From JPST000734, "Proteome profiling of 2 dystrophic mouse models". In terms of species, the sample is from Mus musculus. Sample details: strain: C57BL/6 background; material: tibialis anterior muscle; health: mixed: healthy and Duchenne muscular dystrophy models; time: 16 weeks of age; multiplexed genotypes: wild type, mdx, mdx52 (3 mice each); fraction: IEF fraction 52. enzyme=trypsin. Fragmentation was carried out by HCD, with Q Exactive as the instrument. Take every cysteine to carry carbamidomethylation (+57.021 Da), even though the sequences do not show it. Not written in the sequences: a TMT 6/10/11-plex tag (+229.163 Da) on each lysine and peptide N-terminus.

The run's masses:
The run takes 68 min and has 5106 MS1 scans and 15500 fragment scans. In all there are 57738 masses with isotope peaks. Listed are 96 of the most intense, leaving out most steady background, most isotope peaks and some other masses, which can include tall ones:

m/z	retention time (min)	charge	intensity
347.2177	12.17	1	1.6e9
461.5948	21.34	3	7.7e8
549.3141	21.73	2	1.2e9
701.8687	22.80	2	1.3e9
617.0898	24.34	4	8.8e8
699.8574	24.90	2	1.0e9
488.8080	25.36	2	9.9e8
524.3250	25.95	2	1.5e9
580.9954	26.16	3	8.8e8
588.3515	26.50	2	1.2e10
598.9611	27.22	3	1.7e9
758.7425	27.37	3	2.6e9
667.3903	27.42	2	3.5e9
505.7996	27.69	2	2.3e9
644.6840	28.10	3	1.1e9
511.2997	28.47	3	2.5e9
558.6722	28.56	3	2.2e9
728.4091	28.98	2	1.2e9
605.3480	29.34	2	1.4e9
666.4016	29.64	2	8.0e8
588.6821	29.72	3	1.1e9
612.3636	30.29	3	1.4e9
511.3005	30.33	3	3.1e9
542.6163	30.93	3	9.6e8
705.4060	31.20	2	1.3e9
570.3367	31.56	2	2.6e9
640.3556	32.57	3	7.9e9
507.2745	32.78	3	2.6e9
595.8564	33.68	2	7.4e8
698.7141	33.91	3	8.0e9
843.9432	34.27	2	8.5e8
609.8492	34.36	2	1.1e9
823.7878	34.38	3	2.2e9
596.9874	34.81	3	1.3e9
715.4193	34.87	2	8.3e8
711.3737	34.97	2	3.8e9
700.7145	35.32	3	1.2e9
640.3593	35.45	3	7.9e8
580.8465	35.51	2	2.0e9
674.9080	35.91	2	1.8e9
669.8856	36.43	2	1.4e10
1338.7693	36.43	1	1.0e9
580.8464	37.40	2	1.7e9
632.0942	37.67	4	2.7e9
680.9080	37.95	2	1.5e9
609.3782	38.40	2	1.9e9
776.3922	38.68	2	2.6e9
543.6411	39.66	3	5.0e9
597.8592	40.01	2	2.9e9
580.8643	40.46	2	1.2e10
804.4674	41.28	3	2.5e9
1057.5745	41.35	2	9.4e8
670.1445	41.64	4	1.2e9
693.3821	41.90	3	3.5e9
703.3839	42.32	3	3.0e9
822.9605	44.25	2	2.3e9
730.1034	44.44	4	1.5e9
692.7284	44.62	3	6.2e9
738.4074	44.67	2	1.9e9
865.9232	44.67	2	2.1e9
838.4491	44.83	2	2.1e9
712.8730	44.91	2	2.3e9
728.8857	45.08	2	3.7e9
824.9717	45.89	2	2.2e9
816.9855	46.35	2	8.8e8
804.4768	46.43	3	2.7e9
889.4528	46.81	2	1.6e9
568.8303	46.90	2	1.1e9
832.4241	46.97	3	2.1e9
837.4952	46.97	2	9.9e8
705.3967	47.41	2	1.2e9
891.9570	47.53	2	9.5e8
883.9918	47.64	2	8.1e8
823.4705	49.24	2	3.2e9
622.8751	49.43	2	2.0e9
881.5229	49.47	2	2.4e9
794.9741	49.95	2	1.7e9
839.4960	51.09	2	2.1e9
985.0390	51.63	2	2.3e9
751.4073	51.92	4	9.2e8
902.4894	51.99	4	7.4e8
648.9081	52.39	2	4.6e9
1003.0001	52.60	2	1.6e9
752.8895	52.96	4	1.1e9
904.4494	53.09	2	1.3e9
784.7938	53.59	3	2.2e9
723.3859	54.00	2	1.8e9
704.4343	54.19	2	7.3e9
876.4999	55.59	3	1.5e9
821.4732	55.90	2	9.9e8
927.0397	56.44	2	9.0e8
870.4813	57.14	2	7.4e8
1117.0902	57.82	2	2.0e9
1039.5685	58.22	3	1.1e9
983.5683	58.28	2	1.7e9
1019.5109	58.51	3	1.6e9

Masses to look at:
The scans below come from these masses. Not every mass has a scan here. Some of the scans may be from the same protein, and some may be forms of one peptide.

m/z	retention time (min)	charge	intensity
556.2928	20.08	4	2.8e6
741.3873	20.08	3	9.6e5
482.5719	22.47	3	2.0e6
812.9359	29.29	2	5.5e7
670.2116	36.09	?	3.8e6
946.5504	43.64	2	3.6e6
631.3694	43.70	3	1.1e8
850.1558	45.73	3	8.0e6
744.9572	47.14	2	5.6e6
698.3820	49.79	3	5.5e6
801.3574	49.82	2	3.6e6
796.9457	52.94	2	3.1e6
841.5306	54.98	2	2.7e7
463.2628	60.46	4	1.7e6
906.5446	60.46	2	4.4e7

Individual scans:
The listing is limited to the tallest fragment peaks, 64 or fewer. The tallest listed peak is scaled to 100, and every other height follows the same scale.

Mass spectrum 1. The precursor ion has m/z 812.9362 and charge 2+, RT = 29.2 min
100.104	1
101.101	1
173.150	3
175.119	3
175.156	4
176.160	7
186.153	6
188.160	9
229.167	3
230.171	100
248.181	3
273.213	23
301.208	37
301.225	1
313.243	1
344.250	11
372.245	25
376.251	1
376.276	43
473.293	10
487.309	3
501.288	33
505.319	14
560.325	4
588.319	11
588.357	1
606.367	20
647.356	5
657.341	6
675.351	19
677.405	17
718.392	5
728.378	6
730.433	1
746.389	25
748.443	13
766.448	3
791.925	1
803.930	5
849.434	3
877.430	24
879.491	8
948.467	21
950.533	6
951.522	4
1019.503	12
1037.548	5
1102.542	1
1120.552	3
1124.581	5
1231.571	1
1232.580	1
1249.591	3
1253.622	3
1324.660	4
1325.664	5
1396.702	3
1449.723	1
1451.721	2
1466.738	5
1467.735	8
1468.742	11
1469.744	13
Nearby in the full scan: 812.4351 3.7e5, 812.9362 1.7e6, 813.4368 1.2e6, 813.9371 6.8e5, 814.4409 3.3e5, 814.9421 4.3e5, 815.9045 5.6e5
Fragment annotation: 376.276 y1, 505.319 y2, 606.367 y3, 677.405 y4, 748.443 y5, 1037.548 y8, 1124.581 y9, 1253.622 y10, 1324.660 y11, 301.208 b1, 372.245 b2, 501.288 b3, 588.319 b4, 675.351 b5, 746.389 b6, 877.430 b7, 948.467 b8, 1019.503 b9, 1120.552 b10, 1249.591 b11, 487.309 y2-H2O, 588.357 y3-H2O, 730.433 y5-H2O, 657.341 b5-H2O, 728.378 b6-H2O, 1102.542 b10-H2O, 273.213 a1, 344.250 a2, 473.293 a3, 560.325 a4, 647.356 a5, 718.392 a6, 849.434 a7, 803.930 parent-H2O²⁺, 230.171 tag ion, 1325.664 y11+i
Top candidate: AAESSAMAATEK 99%
Protein: NADH dehydrogenase [ubiquinone] 1 alpha subcomplex subunit 7 (Ndufa7, Q9Z1P6)

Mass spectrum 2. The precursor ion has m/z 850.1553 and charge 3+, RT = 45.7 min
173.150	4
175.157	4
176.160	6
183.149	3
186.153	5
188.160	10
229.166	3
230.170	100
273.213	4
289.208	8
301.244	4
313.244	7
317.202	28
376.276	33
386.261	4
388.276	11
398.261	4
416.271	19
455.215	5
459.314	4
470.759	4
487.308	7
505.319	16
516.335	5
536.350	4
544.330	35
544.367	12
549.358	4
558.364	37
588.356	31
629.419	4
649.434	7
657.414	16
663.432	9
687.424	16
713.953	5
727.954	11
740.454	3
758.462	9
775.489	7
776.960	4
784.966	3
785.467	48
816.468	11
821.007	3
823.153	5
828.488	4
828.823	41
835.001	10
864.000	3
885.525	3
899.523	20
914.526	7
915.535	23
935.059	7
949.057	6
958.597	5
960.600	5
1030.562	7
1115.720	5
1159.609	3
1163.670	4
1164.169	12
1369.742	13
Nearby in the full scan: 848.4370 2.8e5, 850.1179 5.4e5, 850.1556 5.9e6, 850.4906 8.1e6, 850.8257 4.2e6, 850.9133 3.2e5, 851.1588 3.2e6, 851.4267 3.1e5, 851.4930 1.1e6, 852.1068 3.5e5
Fragment annotation: 376.276 y1, 505.319 y2, 317.202 b1, 416.271 b2, 544.330 b3, 657.414 b4, 758.462 b5, 1115.720 b6, 558.364 b6²⁺, 663.432 b8²⁺, 727.954 b9²⁺, 785.467 b10²⁺, 835.001 b11²⁺, 899.523 b12²⁺, 949.057 b13²⁺, 487.308 y2-H2O, 588.356 y3-CH4SO, 687.424 y4-CH4SO, 816.468 y5-CH4SO, 915.535 y6-CH4SO, 1030.562 y7-CH4SO, 1159.609 y8-CH4SO, 1369.742 y10-CH4SO, 398.261 b2-H2O, 740.454 b5-H2O, 549.358 b6-H2O²⁺, 776.960 b10-NH3²⁺, 289.208 a1, 388.276 a2, 516.335 a3, 629.419 a4, 828.823 parent-CH4SO³⁺, 455.215 PLED internal, 459.314 TK internal, 230.170 tag ion
Top candidate: SVQITKPLEDVEVM[Oxidation]EK 99%
Protein: non-specific serine/threonine protein kinase (Obscn, J9JIB2)

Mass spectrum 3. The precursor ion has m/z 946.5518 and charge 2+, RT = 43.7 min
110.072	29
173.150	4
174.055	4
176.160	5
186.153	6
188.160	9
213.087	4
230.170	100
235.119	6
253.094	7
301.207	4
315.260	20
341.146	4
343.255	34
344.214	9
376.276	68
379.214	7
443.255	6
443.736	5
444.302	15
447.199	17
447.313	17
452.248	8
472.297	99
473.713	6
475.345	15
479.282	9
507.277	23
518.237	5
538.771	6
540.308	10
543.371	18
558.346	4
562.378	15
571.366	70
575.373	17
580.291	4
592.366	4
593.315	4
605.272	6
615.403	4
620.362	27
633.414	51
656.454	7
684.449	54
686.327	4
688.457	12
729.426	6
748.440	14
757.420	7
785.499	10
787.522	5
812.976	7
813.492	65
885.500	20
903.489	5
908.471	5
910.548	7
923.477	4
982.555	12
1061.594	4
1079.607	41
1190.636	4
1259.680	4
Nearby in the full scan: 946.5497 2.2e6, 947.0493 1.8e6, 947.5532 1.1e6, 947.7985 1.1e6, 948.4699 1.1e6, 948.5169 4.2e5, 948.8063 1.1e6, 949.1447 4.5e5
Fragment annotation: 376.276 y1, 475.345 y2, 562.378 y3, 633.414 y4, 748.440 y5, 885.500 y6, 443.255 y6²⁺, 982.555 y7, 1079.607 y8, 540.308 y8²⁺, 343.255 b1, 472.297 b2, 571.366 b3, 684.449 b4, 813.492 b5, 910.548 b6, 1259.680 b9, 615.403 y4-H2O, 1061.594 y8-H2O, 1190.636 y9-H2O, 315.260 a1, 444.302 a2, 543.371 a3, 656.454 a4, 785.499 a5, 235.119 PH internal, 253.094 HD internal, 447.199 PPHD internal, 518.237 PPHDA internal, 605.272 PPHDAS internal, 110.072 Imm-H, 230.170 tag ion
Top candidate: LEVLEPPHDASVK 99%
Protein: Obscurin (Obscn, A2AAJ9)

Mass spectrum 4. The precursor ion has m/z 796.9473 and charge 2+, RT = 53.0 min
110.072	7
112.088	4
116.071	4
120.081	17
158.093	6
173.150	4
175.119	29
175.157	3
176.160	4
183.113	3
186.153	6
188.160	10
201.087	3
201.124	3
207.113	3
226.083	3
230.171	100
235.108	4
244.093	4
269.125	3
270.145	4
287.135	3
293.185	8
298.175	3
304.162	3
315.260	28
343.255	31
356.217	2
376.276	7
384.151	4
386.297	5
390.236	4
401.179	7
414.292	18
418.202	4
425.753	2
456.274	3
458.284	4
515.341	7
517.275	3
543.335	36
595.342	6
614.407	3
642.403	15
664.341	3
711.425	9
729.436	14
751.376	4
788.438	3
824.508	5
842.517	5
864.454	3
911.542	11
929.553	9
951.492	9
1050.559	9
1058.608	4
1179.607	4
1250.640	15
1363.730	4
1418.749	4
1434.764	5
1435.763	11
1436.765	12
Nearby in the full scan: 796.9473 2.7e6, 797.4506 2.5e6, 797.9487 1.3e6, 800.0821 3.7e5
Fragment annotation: 175.119 y1, 304.162 y2, 418.202 y3, 517.275 y4, 664.341 y5, 751.376 y6, 864.454 y7, 951.492 y8, 1050.559 y9, 1179.607 y10, 1250.640 y11, 343.255 b1, 414.292 b2, 543.335 b3, 642.403 b4, 729.436 b5, 842.517 b6, 929.553 b7, 158.093 y1-NH3, 287.135 y2-NH3, 401.179 y3-NH3, 711.425 b5-H2O, 824.508 b6-H2O, 911.542 b7-H2O, 1058.608 b8-H2O, 315.260 a1, 386.297 a2, 515.341 a3, 614.407 a4, 788.438 parent-NH3²⁺, 183.113 SI-H2O internal, 201.087 AE internal, 201.124 SI internal, 207.113 SF-CO internal, 226.083 NE-H2O internal, 235.108 SF internal, 244.093 NE internal, 112.088 Imm-R-NH3, 120.081 Imm-F, 230.171 tag ion
Top candidate: LAEVSISFVNER 99%
Protein: E3 ubiquitin-protein ligase listerin (Ltn1, Q6A009)

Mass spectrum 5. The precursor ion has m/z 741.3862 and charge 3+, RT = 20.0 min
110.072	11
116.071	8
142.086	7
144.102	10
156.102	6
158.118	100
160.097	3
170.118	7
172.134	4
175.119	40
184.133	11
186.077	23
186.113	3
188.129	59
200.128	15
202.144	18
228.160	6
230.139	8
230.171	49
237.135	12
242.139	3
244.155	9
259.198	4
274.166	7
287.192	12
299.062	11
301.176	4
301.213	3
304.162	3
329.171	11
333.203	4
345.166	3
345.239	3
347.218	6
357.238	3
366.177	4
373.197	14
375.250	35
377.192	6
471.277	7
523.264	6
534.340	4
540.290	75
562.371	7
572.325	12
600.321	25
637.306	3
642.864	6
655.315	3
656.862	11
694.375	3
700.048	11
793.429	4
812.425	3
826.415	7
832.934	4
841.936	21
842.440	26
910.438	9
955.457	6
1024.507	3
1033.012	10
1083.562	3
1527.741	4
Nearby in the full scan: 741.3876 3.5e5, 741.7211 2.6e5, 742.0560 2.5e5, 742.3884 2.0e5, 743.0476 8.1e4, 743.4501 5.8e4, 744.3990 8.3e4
Fragment annotation: 175.119 y1, 304.162 y2, 540.290 y4, 655.315 y5, 910.438 y8, 287.192 b1, 471.277 b3, 600.321 b4, 826.415 b6, 955.457 b7, 656.862 b8²⁺, 841.936 b12²⁺, 523.264 y4-NH3, 637.306 y5-H2O, 832.934 b12-H2O²⁺, 259.198 a1, 572.325 a4, 366.177 VHE internal, 110.072 Imm-H, 230.171 tag ion, 842.440 b12²⁺+i
Top candidate: GPSEPEEKPASDVHER 99%
Protein: Obscurin (Obscn, A2AAJ9)

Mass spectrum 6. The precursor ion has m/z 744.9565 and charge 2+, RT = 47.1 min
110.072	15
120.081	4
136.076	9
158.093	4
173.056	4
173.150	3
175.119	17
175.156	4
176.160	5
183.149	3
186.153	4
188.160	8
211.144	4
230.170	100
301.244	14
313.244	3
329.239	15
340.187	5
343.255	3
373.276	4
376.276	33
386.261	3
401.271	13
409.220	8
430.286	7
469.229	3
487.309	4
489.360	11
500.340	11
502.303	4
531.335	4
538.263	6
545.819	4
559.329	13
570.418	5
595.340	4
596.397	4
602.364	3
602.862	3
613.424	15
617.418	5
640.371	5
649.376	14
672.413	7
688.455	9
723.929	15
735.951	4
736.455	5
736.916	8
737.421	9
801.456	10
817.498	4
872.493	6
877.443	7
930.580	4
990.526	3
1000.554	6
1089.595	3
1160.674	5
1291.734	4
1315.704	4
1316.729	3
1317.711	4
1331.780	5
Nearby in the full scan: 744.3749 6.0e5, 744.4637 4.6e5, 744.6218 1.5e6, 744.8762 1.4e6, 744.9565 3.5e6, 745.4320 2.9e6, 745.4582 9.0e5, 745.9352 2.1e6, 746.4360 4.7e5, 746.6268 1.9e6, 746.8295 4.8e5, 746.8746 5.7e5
Fragment annotation: 376.276 y1, 489.360 y2, 617.418 y3, 688.455 y4, 817.498 y5, 930.580 y6, 1160.674 y8, 329.239 b1, 430.286 b2, 559.329 b3, 672.413 b4, 801.456 b5, 872.493 b6, 1000.554 b7, 301.244 a1, 531.335 a3, 735.951 parent-H2O²⁺, 230.170 tag ion, 736.455 parent-H2O²⁺+i
Top candidate: VTELEAQLK 99%
Protein: Nuclear mitotic apparatus protein 1 (Numa1, E9Q7G0)

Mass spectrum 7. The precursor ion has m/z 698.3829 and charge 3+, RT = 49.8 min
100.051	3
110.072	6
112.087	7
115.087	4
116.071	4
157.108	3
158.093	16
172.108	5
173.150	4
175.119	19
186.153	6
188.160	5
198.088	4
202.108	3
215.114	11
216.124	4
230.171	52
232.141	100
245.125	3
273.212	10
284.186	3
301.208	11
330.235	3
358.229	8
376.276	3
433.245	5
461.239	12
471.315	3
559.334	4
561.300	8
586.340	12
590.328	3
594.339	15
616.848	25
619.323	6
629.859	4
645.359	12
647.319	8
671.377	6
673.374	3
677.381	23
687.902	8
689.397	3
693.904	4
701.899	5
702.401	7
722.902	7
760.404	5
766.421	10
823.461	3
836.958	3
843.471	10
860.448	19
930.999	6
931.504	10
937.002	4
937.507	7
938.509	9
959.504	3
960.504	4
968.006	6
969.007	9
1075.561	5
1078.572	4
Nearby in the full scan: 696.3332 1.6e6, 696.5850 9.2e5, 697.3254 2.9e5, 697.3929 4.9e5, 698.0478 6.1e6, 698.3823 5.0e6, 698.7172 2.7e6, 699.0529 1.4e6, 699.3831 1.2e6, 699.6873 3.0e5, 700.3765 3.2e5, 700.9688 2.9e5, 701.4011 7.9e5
Fragment annotation: 175.119 y1, 232.141 y2, 561.300 y5, 860.448 y8, 301.208 b1, 461.239 b2, 647.319 b3, 760.404 b4, 559.334 b5²⁺, 616.848 b6²⁺, 645.359 b7²⁺, 701.899 b8²⁺, 766.421 b9²⁺, 930.999 b12²⁺, 959.504 b13²⁺, 157.108 y1-H2O, 158.093 y1-NH3, 215.114 y2-NH3, 273.212 a1, 433.245 a2, 619.323 a3, 112.087 Imm-R-NH3, 230.171 tag ion, 702.401 b8²⁺+i, 931.504 b12²⁺+i
Top candidate: ACWLKDGIELTDGR via the M+1 peak 99%
Protein: Obscurin (Obscn, A2AAJ9)

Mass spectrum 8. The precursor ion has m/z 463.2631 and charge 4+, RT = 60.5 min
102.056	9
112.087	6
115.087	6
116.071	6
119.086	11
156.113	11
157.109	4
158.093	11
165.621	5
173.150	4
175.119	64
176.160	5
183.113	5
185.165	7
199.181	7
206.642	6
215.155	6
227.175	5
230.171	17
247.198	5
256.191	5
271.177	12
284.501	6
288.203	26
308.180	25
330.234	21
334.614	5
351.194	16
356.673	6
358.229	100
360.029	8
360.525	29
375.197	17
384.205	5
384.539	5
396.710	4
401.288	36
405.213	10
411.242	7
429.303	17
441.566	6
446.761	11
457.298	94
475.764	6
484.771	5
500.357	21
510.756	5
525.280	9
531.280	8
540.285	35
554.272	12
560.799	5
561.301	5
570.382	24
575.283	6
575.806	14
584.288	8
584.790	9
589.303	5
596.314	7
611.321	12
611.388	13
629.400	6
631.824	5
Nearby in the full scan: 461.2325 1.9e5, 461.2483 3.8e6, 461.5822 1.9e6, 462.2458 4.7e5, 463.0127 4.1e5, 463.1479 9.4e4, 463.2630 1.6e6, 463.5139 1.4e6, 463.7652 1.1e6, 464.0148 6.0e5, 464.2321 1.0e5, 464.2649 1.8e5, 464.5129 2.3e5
Fragment annotation: 175.119 y1, 288.203 y2, 401.288 y3, 500.357 y4, 629.400 y5, 584.288 y11²⁺, 358.229 b1, 457.298 b2, 570.382 b3, 157.109 y1-H2O, 158.093 y1-NH3, 271.177 y2-NH3, 611.388 y5-H2O, 575.283 y11-H2O²⁺, 631.824 y12-H2O²⁺, 330.234 a1, 429.303 a2, 199.181 LL-CO internal, 227.175 LL internal, 102.056 Imm-E, 112.087 Imm-R-NH3, 230.171 tag ion, 584.790 y11²⁺+i
Top candidate: QVLLSAAEAAEVILR, carrying a calcium ion in place of two protons (+37.947 Da) at an undetermined site 90%
Protein: T-complex protein 1 subunit beta (Cct2, P80314)

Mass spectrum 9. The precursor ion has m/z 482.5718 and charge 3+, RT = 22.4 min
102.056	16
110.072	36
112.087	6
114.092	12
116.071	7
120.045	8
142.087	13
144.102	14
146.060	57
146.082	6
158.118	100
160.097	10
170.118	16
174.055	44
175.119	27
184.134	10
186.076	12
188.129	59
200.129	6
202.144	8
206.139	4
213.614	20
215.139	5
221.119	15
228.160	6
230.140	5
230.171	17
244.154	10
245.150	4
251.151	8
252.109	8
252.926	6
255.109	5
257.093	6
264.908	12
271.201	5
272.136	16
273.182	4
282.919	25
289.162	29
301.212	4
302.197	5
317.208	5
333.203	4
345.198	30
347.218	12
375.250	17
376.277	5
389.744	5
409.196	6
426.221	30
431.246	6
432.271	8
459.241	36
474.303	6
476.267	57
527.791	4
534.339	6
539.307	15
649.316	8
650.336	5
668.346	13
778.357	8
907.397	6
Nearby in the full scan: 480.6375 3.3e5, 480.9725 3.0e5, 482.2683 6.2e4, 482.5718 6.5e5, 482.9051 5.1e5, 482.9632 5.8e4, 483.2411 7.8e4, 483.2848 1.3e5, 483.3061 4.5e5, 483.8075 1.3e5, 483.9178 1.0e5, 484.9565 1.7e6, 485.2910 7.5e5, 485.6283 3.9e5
Fragment annotation: 175.119 y1, 289.162 y2, 426.221 y3, 213.614 y3²⁺, 539.307 y4, 668.346 y5, 345.198 b1, 459.241 b2, 649.316 b3, 778.357 b4, 907.397 b5, 272.136 y2-NH3, 409.196 y3-NH3, 650.336 y5-H2O, 431.246 a2, 102.056 Imm-E, 110.072 Imm-H, 112.087 Imm-R-NH3, 230.171 tag ion
Top candidate: DNW[Trp->Kynurenin]EELHNR 90%
Protein: Puromycin-sensitive aminopeptidase (Npepps, Q11011)

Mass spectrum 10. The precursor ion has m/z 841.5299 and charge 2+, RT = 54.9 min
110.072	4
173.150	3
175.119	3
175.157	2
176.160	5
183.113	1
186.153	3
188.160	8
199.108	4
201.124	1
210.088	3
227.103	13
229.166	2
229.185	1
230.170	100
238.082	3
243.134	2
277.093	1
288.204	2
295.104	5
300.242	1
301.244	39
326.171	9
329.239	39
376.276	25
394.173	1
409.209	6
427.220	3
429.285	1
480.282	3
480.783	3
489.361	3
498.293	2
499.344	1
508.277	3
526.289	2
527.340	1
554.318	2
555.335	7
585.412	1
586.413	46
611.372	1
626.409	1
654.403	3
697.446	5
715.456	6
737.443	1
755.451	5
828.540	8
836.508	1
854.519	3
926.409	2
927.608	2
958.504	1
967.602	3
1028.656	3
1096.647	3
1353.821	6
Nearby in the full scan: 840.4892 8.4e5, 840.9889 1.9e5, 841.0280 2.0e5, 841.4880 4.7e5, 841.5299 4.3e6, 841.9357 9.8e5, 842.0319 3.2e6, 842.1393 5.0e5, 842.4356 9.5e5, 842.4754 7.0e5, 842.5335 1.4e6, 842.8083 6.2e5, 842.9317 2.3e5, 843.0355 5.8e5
Fragment annotation: 376.276 y1, 489.361 y2, 586.413 y3, 715.456 y4, 828.540 y5, 927.608 y6, 1028.656 y7, 1353.821 y10, 329.239 b1, 555.335 b3, 654.403 b4, 755.451 b5, 854.519 b6, 967.602 b7, 1096.647 b8, 697.446 y4-H2O, 737.443 b5-H2O, 836.508 b6-H2O, 301.244 a1, 527.340 a3, 626.409 a4, 183.113 VT-H2O internal, 199.108 PE-CO internal, 201.124 VT internal, 227.103 PE internal, 243.134 LE internal, 326.171 PEV internal, 427.220 PEVT internal, 526.289 PEVTV internal, 230.170 tag ion
Top candidate: VPEVTVLEPLK 99%
Protein: Obscurin (Obscn, A2AAJ9)

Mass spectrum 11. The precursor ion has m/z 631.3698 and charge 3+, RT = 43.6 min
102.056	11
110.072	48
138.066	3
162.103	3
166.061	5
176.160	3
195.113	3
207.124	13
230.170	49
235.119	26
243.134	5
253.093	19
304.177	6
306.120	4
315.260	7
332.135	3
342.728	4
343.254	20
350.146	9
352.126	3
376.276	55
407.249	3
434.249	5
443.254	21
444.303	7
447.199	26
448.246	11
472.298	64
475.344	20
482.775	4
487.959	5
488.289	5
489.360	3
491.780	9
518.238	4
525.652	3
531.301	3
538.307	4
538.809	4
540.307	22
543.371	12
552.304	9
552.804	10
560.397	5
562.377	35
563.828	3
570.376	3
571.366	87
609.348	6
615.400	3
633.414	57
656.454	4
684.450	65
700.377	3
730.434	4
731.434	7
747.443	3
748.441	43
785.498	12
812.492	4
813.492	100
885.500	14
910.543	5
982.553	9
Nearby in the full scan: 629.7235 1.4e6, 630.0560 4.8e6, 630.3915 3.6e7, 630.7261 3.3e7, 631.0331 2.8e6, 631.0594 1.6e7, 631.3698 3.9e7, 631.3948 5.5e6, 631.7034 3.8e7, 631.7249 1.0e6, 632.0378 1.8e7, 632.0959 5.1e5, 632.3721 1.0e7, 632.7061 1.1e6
Same neutral mass as scan 3, in a different charge state and at about the same time. Shared peaks include that scan's y2, y3, y4, y5, y6, y6²⁺, y7 and y8²⁺.
Fragment annotation: 376.276 y1, 475.344 y2, 562.377 y3, 633.414 y4, 748.441 y5, 885.500 y6, 443.254 y6²⁺, 982.553 y7, 491.780 y7²⁺, 540.307 y8²⁺, 343.254 b1, 472.298 b2, 571.366 b3, 684.450 b4, 813.492 b5, 910.543 b6, 615.400 y4-H2O, 730.434 y5-H2O, 434.249 y6-H2O²⁺, 482.775 y7-H2O²⁺, 531.301 y8-H2O²⁺, 563.828 b8-H2O²⁺, 700.377 b11-H2O²⁺, 315.260 a1, 444.303 a2, 543.371 a3, 656.454 a4, 785.498 a5, 195.113 PP internal, 207.124 PH-CO internal, 235.119 PH internal, 243.134 LE internal, 253.093 HD internal, 350.146 PHD internal, 447.199 PPHD internal, 518.238 PPHDA internal, 102.056 Imm-E, 110.072 Imm-H, 230.170 tag ion
Top candidate: LEVLEPPHDASVK 99%
Protein: Obscurin (Obscn, A2AAJ9)

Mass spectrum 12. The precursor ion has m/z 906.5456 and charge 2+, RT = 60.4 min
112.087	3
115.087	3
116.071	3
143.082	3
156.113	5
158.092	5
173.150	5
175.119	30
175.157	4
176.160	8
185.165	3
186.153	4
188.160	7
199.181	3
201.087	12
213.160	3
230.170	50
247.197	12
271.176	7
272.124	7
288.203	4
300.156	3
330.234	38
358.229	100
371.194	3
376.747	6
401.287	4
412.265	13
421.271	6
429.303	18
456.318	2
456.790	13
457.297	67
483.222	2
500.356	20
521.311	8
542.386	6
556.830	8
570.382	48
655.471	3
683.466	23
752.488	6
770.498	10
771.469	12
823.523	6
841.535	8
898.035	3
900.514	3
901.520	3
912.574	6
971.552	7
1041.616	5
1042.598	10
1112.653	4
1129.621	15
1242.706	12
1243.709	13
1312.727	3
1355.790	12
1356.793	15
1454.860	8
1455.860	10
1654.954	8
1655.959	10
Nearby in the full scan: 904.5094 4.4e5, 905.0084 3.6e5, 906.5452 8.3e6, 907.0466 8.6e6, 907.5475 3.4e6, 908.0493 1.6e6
Relative to scan 8, this peptide measures about 37.95 Da lighter. Recurring here: scan 8's b1, b2, b3, y1, y2, y3 and y4.
Fragment annotation: 175.119 y1, 288.203 y2, 401.287 y3, 500.356 y4, 771.469 y7, 900.514 y8, 971.552 y9, 1042.598 y10, 1129.621 y11, 1242.706 y12, 1355.790 y13, 1454.860 y14, 358.229 b1, 457.297 b2, 570.382 b3, 683.466 b4, 770.498 b5, 841.535 b6, 912.574 b7, 1041.616 b8, 1112.653 b9, 1312.727 b11, 158.092 y1-NH3, 271.176 y2-NH3, 752.488 b5-H2O, 823.523 b6-H2O, 330.234 a1, 429.303 a2, 542.386 a3, 655.471 a4, 898.035 parent-NH3²⁺, 115.087 AA-CO internal, 143.082 AA internal, 185.165 VL-CO internal, 201.087 AE internal, 213.160 VL internal, 272.124 AAE internal, 300.156 AEV internal, 371.194 AAEV internal, 112.087 Imm-R-NH3, 230.170 tag ion, 901.520 y8+i, 1243.709 y12+i, 1356.793 y13+i, 1455.860 y14+i
Top candidate: QVLLSAAEAAEVILR 99%
Protein: T-complex protein 1 subunit beta (Cct2, P80314)

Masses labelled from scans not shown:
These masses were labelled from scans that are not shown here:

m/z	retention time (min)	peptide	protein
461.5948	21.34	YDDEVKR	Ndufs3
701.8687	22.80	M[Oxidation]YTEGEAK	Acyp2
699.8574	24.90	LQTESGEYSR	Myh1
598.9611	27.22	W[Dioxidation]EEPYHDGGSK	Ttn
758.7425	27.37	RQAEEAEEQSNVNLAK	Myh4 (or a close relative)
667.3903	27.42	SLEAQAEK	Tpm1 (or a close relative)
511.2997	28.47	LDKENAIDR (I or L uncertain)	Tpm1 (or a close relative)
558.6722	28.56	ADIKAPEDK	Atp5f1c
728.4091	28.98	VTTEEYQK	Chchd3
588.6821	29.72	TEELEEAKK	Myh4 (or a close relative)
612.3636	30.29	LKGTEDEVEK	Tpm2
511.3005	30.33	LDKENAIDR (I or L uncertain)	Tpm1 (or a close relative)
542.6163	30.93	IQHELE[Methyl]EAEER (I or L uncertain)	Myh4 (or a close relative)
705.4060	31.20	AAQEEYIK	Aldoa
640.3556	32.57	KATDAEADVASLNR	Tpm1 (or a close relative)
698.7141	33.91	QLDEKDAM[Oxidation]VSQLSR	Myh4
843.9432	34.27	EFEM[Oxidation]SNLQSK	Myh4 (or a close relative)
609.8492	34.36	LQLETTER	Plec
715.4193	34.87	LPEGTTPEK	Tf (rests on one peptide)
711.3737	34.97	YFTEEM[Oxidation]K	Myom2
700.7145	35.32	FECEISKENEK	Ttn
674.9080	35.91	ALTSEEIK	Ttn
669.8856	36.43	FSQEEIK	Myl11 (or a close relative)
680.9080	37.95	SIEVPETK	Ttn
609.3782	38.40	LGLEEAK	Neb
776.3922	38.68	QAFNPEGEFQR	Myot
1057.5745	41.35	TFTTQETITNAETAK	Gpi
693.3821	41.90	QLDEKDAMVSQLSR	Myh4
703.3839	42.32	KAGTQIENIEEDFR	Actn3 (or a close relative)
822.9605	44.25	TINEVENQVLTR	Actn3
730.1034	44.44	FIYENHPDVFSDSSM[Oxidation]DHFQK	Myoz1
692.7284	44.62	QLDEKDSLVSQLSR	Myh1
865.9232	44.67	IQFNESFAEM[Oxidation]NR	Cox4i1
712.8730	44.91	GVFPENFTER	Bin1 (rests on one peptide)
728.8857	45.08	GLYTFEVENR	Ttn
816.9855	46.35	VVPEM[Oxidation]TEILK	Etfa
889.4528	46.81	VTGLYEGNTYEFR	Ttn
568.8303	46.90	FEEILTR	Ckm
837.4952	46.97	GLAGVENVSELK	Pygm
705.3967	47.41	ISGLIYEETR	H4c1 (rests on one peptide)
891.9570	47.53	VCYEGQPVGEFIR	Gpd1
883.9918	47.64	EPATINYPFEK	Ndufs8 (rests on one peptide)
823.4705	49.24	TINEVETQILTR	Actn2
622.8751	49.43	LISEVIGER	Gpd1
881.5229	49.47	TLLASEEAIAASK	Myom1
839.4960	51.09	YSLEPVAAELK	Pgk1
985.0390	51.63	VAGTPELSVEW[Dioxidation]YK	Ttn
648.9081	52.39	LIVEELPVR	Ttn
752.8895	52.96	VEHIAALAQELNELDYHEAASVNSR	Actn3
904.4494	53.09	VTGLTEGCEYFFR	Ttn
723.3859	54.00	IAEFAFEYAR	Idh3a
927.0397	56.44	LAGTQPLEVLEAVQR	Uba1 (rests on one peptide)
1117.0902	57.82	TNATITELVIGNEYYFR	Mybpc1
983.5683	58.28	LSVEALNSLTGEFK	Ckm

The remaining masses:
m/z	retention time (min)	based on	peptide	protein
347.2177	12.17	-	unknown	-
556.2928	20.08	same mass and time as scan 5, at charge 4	GPSEPEEKPASDVHER	Obscn
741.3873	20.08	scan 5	GPSEPEEKPASDVHER	Obscn
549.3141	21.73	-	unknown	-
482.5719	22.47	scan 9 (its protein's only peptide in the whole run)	DNW[Trp->Kynurenin]EELHNR	Npepps (rests on one peptide)
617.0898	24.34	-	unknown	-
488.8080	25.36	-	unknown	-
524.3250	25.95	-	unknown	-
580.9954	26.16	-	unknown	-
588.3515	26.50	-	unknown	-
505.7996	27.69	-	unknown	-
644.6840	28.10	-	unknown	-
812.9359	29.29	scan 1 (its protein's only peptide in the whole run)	AAESSAMAATEK	Ndufa7 (rests on one peptide)
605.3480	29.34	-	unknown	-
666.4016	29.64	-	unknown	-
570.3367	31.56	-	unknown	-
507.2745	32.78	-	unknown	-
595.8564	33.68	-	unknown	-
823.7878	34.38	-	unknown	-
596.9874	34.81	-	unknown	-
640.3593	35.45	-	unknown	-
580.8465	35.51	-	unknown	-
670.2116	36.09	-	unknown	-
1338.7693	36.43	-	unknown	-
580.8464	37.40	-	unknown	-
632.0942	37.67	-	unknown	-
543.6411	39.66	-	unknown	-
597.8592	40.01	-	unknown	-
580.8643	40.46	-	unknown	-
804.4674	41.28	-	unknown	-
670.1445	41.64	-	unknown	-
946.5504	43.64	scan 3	LEVLEPPHDASVK	Obscn
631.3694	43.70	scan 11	LEVLEPPHDASVK	Obscn
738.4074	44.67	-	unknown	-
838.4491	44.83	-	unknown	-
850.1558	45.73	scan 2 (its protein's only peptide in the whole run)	SVQITKPLEDVEVM[Oxidation]EK	Obscn (rests on one peptide)
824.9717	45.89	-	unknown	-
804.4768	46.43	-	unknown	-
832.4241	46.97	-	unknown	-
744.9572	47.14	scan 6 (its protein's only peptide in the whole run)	VTELEAQLK	Numa1 (rests on one peptide)
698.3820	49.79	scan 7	ACWLKDGIELTDGR via the M+1 peak	Obscn
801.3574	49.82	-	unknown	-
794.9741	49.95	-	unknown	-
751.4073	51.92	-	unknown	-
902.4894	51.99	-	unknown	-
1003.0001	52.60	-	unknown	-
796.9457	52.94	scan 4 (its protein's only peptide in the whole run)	LAEVSISFVNER	Ltn1 (rests on one peptide)
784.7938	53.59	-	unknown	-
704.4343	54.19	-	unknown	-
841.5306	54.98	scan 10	VPEVTVLEPLK	Obscn
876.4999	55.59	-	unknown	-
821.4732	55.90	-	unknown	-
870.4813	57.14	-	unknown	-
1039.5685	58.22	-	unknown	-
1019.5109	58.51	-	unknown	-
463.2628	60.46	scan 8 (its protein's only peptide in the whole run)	QVLLSAAEAAEVILR plus a calcium ion in place of two protons (+37.947 Da), site not determined	Cct2 (rests on one peptide)
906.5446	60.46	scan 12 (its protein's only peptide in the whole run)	QVLLSAAEAAEVILR	Cct2 (rests on one peptide)

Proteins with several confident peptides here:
- Scans 3, 5, 7, 10 and 11: 4 peptides of Obscurin (Obscn, A2AAJ9). These scans cover residues 5193-5203, 5378-5390, 5878-5891 and 6301-6316 of its 8886 residues.